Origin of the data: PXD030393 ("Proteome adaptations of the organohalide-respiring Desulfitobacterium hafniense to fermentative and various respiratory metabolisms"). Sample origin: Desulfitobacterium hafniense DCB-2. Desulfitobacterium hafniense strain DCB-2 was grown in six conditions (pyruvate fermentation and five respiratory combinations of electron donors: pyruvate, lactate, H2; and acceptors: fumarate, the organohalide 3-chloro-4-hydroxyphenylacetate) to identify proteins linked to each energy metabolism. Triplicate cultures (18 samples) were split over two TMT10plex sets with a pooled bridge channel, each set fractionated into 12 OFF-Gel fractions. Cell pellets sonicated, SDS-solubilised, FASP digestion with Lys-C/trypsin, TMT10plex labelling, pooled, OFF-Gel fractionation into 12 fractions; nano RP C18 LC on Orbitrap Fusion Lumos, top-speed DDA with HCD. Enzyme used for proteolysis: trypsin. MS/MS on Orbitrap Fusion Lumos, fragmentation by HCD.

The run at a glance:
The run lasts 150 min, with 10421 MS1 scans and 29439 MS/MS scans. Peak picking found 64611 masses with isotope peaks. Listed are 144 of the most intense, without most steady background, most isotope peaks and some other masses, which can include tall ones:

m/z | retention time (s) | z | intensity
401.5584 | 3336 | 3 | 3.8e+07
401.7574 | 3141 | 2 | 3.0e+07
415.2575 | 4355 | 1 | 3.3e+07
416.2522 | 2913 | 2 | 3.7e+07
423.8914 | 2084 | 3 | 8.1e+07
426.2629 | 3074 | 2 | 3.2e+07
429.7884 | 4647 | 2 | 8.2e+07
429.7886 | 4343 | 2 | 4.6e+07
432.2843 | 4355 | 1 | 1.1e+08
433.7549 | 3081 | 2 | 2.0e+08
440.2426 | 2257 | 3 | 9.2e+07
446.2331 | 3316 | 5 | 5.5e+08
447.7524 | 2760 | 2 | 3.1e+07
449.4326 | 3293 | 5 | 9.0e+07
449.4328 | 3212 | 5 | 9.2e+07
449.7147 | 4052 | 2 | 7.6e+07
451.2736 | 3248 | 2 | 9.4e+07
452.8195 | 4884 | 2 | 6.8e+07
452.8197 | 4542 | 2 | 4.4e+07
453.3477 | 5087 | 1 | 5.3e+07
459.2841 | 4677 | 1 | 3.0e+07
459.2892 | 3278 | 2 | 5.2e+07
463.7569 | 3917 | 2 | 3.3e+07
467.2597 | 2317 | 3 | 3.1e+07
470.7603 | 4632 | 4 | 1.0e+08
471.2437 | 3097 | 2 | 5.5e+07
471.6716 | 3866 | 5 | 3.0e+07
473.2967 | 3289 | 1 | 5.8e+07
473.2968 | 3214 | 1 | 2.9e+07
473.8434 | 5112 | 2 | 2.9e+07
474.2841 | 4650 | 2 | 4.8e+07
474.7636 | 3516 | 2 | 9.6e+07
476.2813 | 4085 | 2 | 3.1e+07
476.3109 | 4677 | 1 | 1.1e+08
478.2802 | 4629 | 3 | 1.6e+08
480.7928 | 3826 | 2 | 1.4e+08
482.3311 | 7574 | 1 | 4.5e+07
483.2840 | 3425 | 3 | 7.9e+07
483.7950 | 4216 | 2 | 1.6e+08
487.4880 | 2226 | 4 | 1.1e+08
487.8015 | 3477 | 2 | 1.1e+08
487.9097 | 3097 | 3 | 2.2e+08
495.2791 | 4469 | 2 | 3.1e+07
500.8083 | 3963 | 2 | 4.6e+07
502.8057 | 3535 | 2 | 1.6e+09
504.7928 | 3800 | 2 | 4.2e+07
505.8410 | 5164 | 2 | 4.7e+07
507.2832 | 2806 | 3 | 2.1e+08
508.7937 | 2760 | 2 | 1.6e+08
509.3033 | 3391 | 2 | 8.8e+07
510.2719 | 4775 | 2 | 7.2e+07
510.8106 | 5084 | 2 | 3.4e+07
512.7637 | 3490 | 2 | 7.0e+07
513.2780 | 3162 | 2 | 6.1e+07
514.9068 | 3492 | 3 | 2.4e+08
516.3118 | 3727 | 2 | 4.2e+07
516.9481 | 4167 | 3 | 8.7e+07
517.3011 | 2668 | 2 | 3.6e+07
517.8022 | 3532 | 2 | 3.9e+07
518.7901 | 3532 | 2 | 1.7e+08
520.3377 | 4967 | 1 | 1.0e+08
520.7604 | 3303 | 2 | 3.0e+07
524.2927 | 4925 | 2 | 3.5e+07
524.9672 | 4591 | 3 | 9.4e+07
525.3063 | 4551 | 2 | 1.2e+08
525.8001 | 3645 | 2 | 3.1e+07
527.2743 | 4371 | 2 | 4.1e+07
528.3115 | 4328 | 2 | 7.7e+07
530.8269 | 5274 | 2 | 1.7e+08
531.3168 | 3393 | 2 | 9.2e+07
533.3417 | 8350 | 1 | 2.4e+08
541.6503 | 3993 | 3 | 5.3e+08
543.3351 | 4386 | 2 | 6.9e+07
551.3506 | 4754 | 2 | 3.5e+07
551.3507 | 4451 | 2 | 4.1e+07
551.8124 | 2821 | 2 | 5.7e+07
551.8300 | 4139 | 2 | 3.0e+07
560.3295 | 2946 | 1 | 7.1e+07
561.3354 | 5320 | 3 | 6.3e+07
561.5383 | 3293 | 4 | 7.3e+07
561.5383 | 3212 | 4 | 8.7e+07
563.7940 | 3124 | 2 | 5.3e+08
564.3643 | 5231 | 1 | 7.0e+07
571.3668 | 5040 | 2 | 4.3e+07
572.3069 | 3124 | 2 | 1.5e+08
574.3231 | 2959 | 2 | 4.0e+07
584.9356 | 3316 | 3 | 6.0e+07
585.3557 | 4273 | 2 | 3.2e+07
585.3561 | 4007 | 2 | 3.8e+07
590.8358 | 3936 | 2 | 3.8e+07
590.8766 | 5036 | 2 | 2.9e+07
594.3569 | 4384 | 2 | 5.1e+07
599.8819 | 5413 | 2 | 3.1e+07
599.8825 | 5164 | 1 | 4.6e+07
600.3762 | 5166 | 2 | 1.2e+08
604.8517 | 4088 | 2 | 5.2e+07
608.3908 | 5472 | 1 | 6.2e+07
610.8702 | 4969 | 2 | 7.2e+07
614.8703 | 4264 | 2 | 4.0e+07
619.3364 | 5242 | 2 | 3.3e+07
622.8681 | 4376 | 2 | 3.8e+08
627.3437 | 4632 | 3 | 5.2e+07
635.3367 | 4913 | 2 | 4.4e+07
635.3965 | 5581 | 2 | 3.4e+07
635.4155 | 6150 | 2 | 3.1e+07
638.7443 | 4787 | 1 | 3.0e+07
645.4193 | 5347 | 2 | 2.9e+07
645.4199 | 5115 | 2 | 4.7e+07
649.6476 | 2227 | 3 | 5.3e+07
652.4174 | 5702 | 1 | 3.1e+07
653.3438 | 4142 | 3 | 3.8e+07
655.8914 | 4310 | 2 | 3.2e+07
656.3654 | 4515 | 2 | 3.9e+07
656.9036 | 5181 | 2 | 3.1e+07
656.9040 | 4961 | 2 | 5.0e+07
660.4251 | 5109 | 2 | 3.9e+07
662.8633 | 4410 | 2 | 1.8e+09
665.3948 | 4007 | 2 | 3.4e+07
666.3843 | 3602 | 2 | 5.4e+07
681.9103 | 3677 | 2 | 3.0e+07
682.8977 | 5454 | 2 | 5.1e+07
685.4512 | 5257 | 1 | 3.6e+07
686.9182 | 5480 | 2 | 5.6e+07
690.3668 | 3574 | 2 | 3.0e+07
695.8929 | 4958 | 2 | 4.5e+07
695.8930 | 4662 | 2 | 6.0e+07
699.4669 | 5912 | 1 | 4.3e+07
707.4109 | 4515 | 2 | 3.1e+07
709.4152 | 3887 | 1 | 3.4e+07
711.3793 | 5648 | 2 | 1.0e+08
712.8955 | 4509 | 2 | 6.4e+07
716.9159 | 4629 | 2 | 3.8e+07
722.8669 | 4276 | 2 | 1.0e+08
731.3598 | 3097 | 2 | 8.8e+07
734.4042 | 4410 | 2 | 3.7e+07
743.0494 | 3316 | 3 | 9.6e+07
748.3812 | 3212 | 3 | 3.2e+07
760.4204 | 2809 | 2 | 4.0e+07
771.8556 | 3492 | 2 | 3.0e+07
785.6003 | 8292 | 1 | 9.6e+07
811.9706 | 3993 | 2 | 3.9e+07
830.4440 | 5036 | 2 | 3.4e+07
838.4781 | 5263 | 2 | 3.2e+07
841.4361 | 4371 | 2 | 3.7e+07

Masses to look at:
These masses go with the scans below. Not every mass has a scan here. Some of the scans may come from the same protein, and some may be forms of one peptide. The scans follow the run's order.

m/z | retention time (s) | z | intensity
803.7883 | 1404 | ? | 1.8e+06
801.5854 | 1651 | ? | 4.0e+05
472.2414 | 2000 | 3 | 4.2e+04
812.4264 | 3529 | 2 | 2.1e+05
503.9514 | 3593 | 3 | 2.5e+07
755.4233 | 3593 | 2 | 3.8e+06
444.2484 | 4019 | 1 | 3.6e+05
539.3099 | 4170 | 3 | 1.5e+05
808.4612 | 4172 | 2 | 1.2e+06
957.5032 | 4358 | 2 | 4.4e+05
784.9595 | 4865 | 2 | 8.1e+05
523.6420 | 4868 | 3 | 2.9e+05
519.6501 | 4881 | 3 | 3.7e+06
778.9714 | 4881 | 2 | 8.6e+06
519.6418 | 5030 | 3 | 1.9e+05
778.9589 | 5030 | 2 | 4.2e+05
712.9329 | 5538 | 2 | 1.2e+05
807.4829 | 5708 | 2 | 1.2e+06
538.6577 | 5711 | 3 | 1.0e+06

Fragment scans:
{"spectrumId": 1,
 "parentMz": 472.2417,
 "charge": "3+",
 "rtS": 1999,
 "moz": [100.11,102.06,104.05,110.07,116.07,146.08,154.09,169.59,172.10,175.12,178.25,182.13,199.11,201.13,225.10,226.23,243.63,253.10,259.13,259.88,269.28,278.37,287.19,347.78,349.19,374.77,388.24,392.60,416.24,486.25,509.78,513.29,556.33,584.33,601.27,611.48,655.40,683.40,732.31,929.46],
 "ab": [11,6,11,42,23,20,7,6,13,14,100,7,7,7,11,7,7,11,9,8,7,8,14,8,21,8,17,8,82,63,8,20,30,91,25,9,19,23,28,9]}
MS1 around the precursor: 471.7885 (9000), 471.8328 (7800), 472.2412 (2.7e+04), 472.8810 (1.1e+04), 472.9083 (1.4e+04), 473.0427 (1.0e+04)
Assignment: [TMT6plex]-GEPAVMDHSSR (near certain, 99%)
Source protein: Septum site-determining protein MinD (Dhaf_4346, B8FUT1)
Identified fragments: 175.12 y1 +R, 349.19 y3 +SS, 486.25 y4 +H, 243.63 y4++, 601.27 y5 +D, 732.31 y6 +M, 287.19 b1 +[TMT6plex]-G, 416.24 b2 +E, 513.29 b3 +P, 584.33 b4 +A, 683.40 b5 +V, 929.46 b7 +MD, 388.24 a2, 556.33 a4, 655.40 a5, 225.10 int. HS, 253.10 int. DH, 102.06 Imm-E, 104.05 Imm-M, 110.07 Imm-H

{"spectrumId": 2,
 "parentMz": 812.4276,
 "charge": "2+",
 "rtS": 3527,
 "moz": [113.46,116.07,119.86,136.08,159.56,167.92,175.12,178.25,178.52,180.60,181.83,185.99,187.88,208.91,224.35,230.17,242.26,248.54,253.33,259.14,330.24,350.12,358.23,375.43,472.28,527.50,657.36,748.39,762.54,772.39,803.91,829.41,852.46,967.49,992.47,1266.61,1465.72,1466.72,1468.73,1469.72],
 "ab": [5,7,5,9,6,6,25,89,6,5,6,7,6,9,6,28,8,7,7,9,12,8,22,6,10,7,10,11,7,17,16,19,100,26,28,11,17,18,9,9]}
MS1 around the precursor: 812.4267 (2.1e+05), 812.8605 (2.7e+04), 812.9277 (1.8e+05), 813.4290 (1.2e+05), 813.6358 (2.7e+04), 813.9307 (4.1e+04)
Assignment: [TMT6plex]-QNGQN[Deamidated]GYIATATR (near certain, 99%)
Source protein: VanW family protein (Dhaf_4437, B8FVP0)
Identified fragments: 175.12 y1 +R, 852.46 y8, 967.49 y9 +N[Deamidated], 1266.61 y12 +NGQ, 358.23 b1 +[TMT6plex]-Q, 472.28 b2 +N, 657.36 b4 +GQ, 772.39 b5 +N[Deamidated], 829.41 b6 +G, 992.47 b7 +Y, 259.14 y2-NH3, 330.24 a1, 803.91 parent-NH3++, 136.08 Imm-Y, 230.17 tag ion

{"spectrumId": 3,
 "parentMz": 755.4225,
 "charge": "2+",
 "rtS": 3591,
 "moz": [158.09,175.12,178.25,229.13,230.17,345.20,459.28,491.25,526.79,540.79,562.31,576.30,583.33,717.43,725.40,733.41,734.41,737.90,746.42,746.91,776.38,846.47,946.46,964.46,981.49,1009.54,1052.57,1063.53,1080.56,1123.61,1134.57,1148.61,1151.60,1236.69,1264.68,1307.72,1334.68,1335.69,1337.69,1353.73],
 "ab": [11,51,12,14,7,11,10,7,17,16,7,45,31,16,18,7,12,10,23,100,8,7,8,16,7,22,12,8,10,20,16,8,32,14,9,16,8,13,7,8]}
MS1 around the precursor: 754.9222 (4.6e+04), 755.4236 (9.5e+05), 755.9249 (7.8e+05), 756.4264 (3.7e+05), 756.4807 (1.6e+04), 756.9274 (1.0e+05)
Assignment: [TMT6plex]-DRYETSVAIAR (near certain, 99%)
Source protein: Ig domain protein group 2 domain protein (Dhaf_4476, B8FWI0)
Identified fragments: 175.12 y1 +R, 717.43 y7, 846.47 y8 +E, 1009.54 y9 +Y, 583.33 y10++ +R, 345.20 b1 +[TMT6plex]-D, 981.49 b6, 491.25 b6++, 1080.56 b7 +V, 540.79 b7++, 1151.60 b8 +A, 576.30 b8++, 1264.68 b9 +I, 158.09 y1-NH3, 229.13 y2-NH3, 1148.61 y10-NH3, 776.38 b4-NH3, 964.46 b6-NH3, 1063.53 b7-NH3, 1134.57 b8-NH3, 1052.57 a7, 1123.61 a8, 1236.69 a9, 746.42 parent-H2O++, 746.91 parent-NH3++, 230.17 tag ion

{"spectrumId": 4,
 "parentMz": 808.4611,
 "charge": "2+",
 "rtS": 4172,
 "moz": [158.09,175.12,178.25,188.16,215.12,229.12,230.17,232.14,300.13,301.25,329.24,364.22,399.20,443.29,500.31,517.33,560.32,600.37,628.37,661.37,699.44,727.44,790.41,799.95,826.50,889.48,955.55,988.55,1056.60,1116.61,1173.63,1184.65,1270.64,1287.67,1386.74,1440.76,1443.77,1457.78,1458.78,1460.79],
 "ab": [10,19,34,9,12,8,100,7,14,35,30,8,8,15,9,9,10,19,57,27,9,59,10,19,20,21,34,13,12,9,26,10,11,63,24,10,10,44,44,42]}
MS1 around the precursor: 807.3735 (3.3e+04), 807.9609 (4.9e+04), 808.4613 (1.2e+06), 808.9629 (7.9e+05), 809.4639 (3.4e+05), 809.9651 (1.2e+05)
Assignment: [TMT6plex]-VNGQVVETQSLGR (near certain, 99%)
Source protein: VanW family protein (Dhaf_4437, B8FVP0)
Identified fragments: 175.12 y1 +R, 232.14 y2 +G, 560.32 y5 +QSL, 661.37 y6 +T, 790.41 y7 +E, 889.48 y8 +V, 988.55 y9 +V, 1116.61 y10 +Q, 1173.63 y11 +G, 1287.67 y12 +N, 329.24 b1 +[TMT6plex]-V, 443.29 b2 +N, 500.31 b3 +G, 628.37 b4 +Q, 727.44 b5 +V, 826.50 b6 +V, 955.55 b7 +E, 1056.60 b8 +T, 1184.65 b9 +Q, 158.09 y1-NH3, 215.12 y2-NH3, 1270.64 y12-NH3, 301.25 a1, 600.37 a4, 699.44 a5, 799.95 parent-NH3++, 229.12 int. VE, 300.13 int. NGQ, 399.20 int. NGQV, 230.17 tag ion

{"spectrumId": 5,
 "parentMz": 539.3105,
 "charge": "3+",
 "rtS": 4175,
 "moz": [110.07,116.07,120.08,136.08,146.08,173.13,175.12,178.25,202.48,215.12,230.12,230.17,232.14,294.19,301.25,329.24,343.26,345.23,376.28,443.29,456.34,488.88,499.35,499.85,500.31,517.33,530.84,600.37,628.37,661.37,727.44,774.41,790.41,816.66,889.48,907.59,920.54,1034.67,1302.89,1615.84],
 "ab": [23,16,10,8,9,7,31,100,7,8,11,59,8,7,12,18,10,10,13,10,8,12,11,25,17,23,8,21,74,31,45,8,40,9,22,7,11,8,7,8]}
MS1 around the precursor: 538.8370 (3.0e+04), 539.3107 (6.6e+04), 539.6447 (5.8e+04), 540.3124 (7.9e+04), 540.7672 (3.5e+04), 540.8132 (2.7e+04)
The same neutral mass as scan 4, at another charge and at about the same time. Recurring here: scan 4's b3, b4, b5, y1, y2, y6, y7 and y8.
Assignment: [TMT6plex]-VNGQVVETQSLGR (near certain, 99%)
Source protein: VanW family protein (Dhaf_4437, B8FVP0)
Identified fragments: 175.12 y1 +R, 232.14 y2 +G, 345.23 y3 +L, 661.37 y6 +TQS, 790.41 y7 +E, 889.48 y8 +V, 329.24 b1 +[TMT6plex]-V, 443.29 b2 +N, 500.31 b3 +G, 628.37 b4 +Q, 727.44 b5 +V, 215.12 y2-NH3, 301.25 a1, 600.37 a4, 230.12 int. TQ, 230.17 tag ion

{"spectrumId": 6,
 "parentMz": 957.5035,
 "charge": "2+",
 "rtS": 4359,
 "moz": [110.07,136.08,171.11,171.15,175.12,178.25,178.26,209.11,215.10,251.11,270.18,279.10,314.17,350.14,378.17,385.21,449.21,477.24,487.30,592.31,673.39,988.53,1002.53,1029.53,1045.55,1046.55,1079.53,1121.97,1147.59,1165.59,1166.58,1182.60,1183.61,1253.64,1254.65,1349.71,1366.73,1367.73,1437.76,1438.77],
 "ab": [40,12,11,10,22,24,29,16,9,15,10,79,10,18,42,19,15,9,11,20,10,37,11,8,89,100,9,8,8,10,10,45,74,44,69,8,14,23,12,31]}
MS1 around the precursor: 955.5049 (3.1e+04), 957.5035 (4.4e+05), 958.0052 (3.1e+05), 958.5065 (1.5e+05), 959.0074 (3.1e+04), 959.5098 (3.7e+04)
Assignment: YDVVALAHGGGTTGQAGALR (near certain, 99%)
Source protein: Small ribosomal subunit protein uS9 (rpsI, B8FW05)
Identified fragments: 175.12 y1 +R, 487.30 y5, 988.53 y11, 1045.55 y12 +G, 1182.60 y13 +H, 1253.64 y14 +A, 1366.73 y15 +L, 1437.76 y16 +A, 279.10 b2 +YD, 378.17 b3 +V, 477.24 b4 +V, 1349.71 y15-NH3, 251.11 a2, 171.11 int. VA, 209.11 int. AH, 215.10 int. DV, 270.18 int. VVA, 314.17 int. DVV, 385.21 int. DVVA, 110.07 Imm-H, 136.08 Imm-Y, 1046.55 y12 isotope, 1367.73 y15 isotope

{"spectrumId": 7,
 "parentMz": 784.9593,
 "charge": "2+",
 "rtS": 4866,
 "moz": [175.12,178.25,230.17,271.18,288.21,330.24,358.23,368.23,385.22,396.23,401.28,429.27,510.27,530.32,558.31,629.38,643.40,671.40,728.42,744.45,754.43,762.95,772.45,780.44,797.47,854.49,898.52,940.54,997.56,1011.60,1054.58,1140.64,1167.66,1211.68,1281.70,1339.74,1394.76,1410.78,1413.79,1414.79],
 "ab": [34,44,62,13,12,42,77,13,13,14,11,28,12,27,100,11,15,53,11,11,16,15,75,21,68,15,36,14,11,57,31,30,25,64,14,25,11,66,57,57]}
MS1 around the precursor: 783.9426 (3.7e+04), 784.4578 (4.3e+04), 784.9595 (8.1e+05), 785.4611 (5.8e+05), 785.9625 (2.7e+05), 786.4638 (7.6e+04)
Assignment: [TMT6plex]-QAEITPAGGLNLR (near certain, 99%)
Source protein: N-acetylmuramoyl-L-alanine amidase (Dhaf_2674, B8FW88)
Identified fragments: 175.12 y1 +R, 288.21 y2 +L, 629.38 y6, 797.47 y8 +PA, 898.52 y9 +T, 1011.60 y10 +I, 1140.64 y11 +E, 1211.68 y12 +A, 358.23 b1 +[TMT6plex]-Q, 429.27 b2 +A, 558.31 b3 +E, 671.40 b4 +I, 772.45 b5 +T, 940.54 b7 +PA, 997.56 b8 +G, 1054.58 b9 +G, 1167.66 b10 +L, 1281.70 b11 +N, 271.18 y2-NH3, 385.22 y3-NH3, 780.44 y8-NH3, 754.43 b5-H2O, 330.24 a1, 401.28 a2, 530.32 a3, 643.40 a4, 744.45 a5, 396.23 int. PAGGL, 510.27 int. PAGGLN, 230.17 tag ion

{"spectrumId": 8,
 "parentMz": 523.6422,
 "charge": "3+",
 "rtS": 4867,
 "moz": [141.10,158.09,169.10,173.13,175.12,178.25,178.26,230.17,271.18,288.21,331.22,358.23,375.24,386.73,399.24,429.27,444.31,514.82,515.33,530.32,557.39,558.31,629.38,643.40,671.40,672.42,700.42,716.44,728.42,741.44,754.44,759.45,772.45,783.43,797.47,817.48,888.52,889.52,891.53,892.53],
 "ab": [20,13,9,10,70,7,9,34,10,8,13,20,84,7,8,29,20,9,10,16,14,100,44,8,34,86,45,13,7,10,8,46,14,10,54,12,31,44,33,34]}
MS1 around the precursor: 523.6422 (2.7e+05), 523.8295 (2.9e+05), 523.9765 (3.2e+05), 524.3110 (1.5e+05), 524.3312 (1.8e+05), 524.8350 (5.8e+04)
Same neutral mass as scan 7, in a different charge state and at about the same time. Shared peaks include scan 7's b2, b3, b4, b5, y1, y2, y6 and y8.
Assignment: [TMT6plex]-QAEITPAGGLNLR (near certain, 99%)
Source protein: N-acetylmuramoyl-L-alanine amidase (Dhaf_2674, B8FW88)
Identified fragments: 175.12 y1 +R, 288.21 y2 +L, 629.38 y6, 700.42 y7 +A, 797.47 y8 +P, 399.24 y8++, 358.23 b1 +[TMT6plex]-Q, 429.27 b2 +A, 558.31 b3 +E, 671.40 b4 +I, 772.45 b5 +T, 158.09 y1-NH3, 271.18 y2-NH3, 754.44 b5-H2O, 530.32 a3, 643.40 a4, 141.10 int. PA-CO, 169.10 int. PA, 230.17 tag ion

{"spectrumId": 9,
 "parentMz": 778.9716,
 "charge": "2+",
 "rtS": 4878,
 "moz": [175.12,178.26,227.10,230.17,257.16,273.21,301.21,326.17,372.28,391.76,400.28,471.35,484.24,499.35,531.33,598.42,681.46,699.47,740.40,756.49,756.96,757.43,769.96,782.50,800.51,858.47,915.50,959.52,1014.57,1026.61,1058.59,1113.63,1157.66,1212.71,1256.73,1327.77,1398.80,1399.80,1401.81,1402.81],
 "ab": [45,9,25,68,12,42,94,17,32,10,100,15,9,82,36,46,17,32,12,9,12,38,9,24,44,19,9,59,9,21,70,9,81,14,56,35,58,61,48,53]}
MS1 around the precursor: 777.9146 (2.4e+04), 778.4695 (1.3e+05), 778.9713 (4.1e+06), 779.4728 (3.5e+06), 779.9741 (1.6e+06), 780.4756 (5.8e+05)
Assignment: [TMT6plex]-AVVVTTPEVSAVR (near certain, 99%)
Source protein: Septum site-determining protein MinD (Dhaf_4346, B8FUT1)
Identified fragments: 175.12 y1 +R, 531.33 y5, 757.43 y7 +PE, 858.47 y8 +T, 959.52 y9 +T, 1058.59 y10 +V, 1157.66 y11 +V, 1256.73 y12 +V, 301.21 b1 +[TMT6plex]-A, 400.28 b2 +V, 499.35 b3 +V, 598.42 b4 +V, 699.47 b5 +T, 800.51 b6 +T, 1026.61 b8 +PE, 1212.71 b10 +VS, 257.16 y2-NH3, 740.40 y7-NH3, 681.46 b5-H2O, 782.50 b6-H2O, 273.21 a1, 372.28 a2, 471.35 a3, 769.96 parent-H2O++, 227.10 int. PE, 326.17 int. PEV, 484.24 int. PEVSA, 230.17 tag ion

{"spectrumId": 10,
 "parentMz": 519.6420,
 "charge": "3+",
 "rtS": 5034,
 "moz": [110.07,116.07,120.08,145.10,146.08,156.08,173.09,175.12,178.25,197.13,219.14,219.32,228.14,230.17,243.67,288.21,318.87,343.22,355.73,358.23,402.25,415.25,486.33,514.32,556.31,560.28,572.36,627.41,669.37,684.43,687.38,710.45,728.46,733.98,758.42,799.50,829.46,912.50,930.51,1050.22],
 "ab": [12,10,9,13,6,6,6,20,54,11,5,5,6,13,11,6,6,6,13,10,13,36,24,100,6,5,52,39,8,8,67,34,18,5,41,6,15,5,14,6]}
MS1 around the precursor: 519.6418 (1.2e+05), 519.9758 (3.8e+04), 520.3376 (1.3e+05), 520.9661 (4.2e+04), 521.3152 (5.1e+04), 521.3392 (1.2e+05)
Assignment: [TMT6plex]-QGVITAAN[Deamidated]GLNLR (near certain, 99%)
Source protein: N-acetylmuramoyl-L-alanine amidase (Dhaf_2674, B8FW88)
Identified fragments: 175.12 y1 +R, 288.21 y2 +L, 402.25 y3 +N, 572.36 y5 +GL, 687.38 y6 +N[Deamidated], 758.42 y7 +A, 829.46 y8 +A, 930.51 y9 +T, 358.23 b1 +[TMT6plex]-Q, 415.25 b2 +G, 514.32 b3 +V, 627.41 b4 +I, 728.46 b5 +T, 799.50 b6 +A, 912.50 y9-H2O, 710.45 b5-H2O, 486.33 a3, 145.10 int. TA-CO, 173.09 int. TA, 228.14 int. LN, 230.17 tag ion

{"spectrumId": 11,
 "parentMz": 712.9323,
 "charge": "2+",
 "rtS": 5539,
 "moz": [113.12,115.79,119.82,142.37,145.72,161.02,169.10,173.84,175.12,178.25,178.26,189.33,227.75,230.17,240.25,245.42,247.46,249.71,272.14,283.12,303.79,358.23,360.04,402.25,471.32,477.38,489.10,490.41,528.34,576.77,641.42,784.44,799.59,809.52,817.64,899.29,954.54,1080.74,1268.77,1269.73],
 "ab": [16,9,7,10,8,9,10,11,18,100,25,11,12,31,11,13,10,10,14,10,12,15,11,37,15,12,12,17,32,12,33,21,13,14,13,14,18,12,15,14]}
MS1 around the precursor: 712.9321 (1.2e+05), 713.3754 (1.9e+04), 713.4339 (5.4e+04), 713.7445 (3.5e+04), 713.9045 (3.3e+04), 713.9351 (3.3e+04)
Assignment: [TMT6plex]-QLGLPAVDLNR (very likely, 90%)
Source protein: Type II secretion system protein E (Dhaf_3555, B8FQB2)
Identified fragments: 175.12 y1 +R, 402.25 y3 +LN, 784.44 y7, 954.54 y9 +GL, 358.23 b1 +[TMT6plex]-Q, 471.32 b2 +L, 528.34 b3 +G, 641.42 b4 +L, 809.52 b6 +PA, 272.14 y2-NH3, 230.17 tag ion

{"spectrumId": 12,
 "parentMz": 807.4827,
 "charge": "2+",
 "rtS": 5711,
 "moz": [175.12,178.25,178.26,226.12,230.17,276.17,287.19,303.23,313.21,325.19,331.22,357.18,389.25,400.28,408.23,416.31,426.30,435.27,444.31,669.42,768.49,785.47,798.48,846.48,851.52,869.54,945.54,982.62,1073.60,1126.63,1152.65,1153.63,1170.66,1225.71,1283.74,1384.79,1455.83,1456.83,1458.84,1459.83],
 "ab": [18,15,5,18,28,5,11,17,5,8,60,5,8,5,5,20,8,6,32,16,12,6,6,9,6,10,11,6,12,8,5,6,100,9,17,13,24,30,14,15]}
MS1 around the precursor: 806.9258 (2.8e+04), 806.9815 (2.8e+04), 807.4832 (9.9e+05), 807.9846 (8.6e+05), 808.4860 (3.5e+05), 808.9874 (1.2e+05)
Assignment: [TMT6plex]-TLPQVTLNEITR (near certain, 99%)
Source protein: Ig domain protein group 2 domain protein (Dhaf_4476, B8FWI0)
Identified fragments: 175.12 y1 +R, 276.17 y2 +T, 389.25 y3 +I, 846.48 y7, 945.54 y8 +V, 1073.60 y9 +Q, 1170.66 y10 +P, 1283.74 y11 +L, 331.22 b1 +[TMT6plex]-T, 444.31 b2 +L, 669.42 b4 +PQ, 768.49 b5 +V, 869.54 b6 +T, 982.62 b7 +L, 1225.71 b9 +NE, 1152.65 y10-H2O, 1153.63 y10-NH3, 426.30 b2-H2O, 851.52 b6-H2O, 303.23 a1, 416.31 a2, 798.48 parent-H2O++, 226.12 int. PQ, 325.19 int. PQV, 357.18 int. LNE, 230.17 tag ion

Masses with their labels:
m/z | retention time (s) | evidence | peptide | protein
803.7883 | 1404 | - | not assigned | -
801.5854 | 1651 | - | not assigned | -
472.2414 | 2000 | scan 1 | [TMT6plex]-GEPAVMDHSSR | Septum site-determining protein MinD (B8FUT1)
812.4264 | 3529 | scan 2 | [TMT6plex]-QNGQN[Deamidated]GYIATATR | VanW family protein (B8FVP0)
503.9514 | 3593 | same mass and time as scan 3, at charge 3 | [TMT6plex]-DRYETSVAIAR | Ig domain protein group 2 domain protein (B8FWI0)
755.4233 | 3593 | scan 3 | [TMT6plex]-DRYETSVAIAR | Ig domain protein group 2 domain protein (B8FWI0)
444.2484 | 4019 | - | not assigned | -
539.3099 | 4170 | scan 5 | [TMT6plex]-VNGQVVETQSLGR | VanW family protein (B8FVP0)
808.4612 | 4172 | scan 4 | [TMT6plex]-VNGQVVETQSLGR | VanW family protein (B8FVP0)
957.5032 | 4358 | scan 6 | YDVVALAHGGGTTGQAGALR | rpsI
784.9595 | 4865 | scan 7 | [TMT6plex]-QAEITPAGGLNLR | N-acetylmuramoyl-L-alanine amidase (B8FW88)
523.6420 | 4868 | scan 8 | [TMT6plex]-QAEITPAGGLNLR | N-acetylmuramoyl-L-alanine amidase (B8FW88)
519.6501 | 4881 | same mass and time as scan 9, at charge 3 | [TMT6plex]-AVVVTTPEVSAVR | Septum site-determining protein MinD (B8FUT1)
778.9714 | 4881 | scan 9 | [TMT6plex]-AVVVTTPEVSAVR | Septum site-determining protein MinD (B8FUT1)
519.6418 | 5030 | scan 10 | [TMT6plex]-QGVITAAN[Deamidated]GLNLR | N-acetylmuramoyl-L-alanine amidase (B8FW88)
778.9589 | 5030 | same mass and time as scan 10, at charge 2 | [TMT6plex]-QGVITAAN[Deamidated]GLNLR | N-acetylmuramoyl-L-alanine amidase (B8FW88)
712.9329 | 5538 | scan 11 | [TMT6plex]-QLGLPAVDLNR | Type II secretion system protein E (B8FQB2)
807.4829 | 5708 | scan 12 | [TMT6plex]-TLPQVTLNEITR | Ig domain protein group 2 domain protein (B8FWI0)
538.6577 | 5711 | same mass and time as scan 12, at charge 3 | [TMT6plex]-TLPQVTLNEITR | Ig domain protein group 2 domain protein (B8FWI0)

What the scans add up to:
- Scans 1 and 9: 2 peptides of Septum site-determining protein MinD (Dhaf_4346, B8FUT1). These scans cover residues 138-150 and 215-225 of its 264 residues.
- Scans 2, 4 and 5: 2 peptides of VanW family protein (Dhaf_4437, B8FVP0). These scans cover residues 402-414 and 418-430 of its 503 residues.
- Scans 3 and 12: 2 peptides of Ig domain protein group 2 domain protein (Dhaf_4476, B8FWI0). These scans cover residues 335-346 and 383-393 of its 570 residues.
- Scans 7, 8 and 10: 2 peptides of N-acetylmuramoyl-L-alanine amidase (Dhaf_2674, B8FW88). These scans cover residues 323-335 and 402-414 of its 860 residues.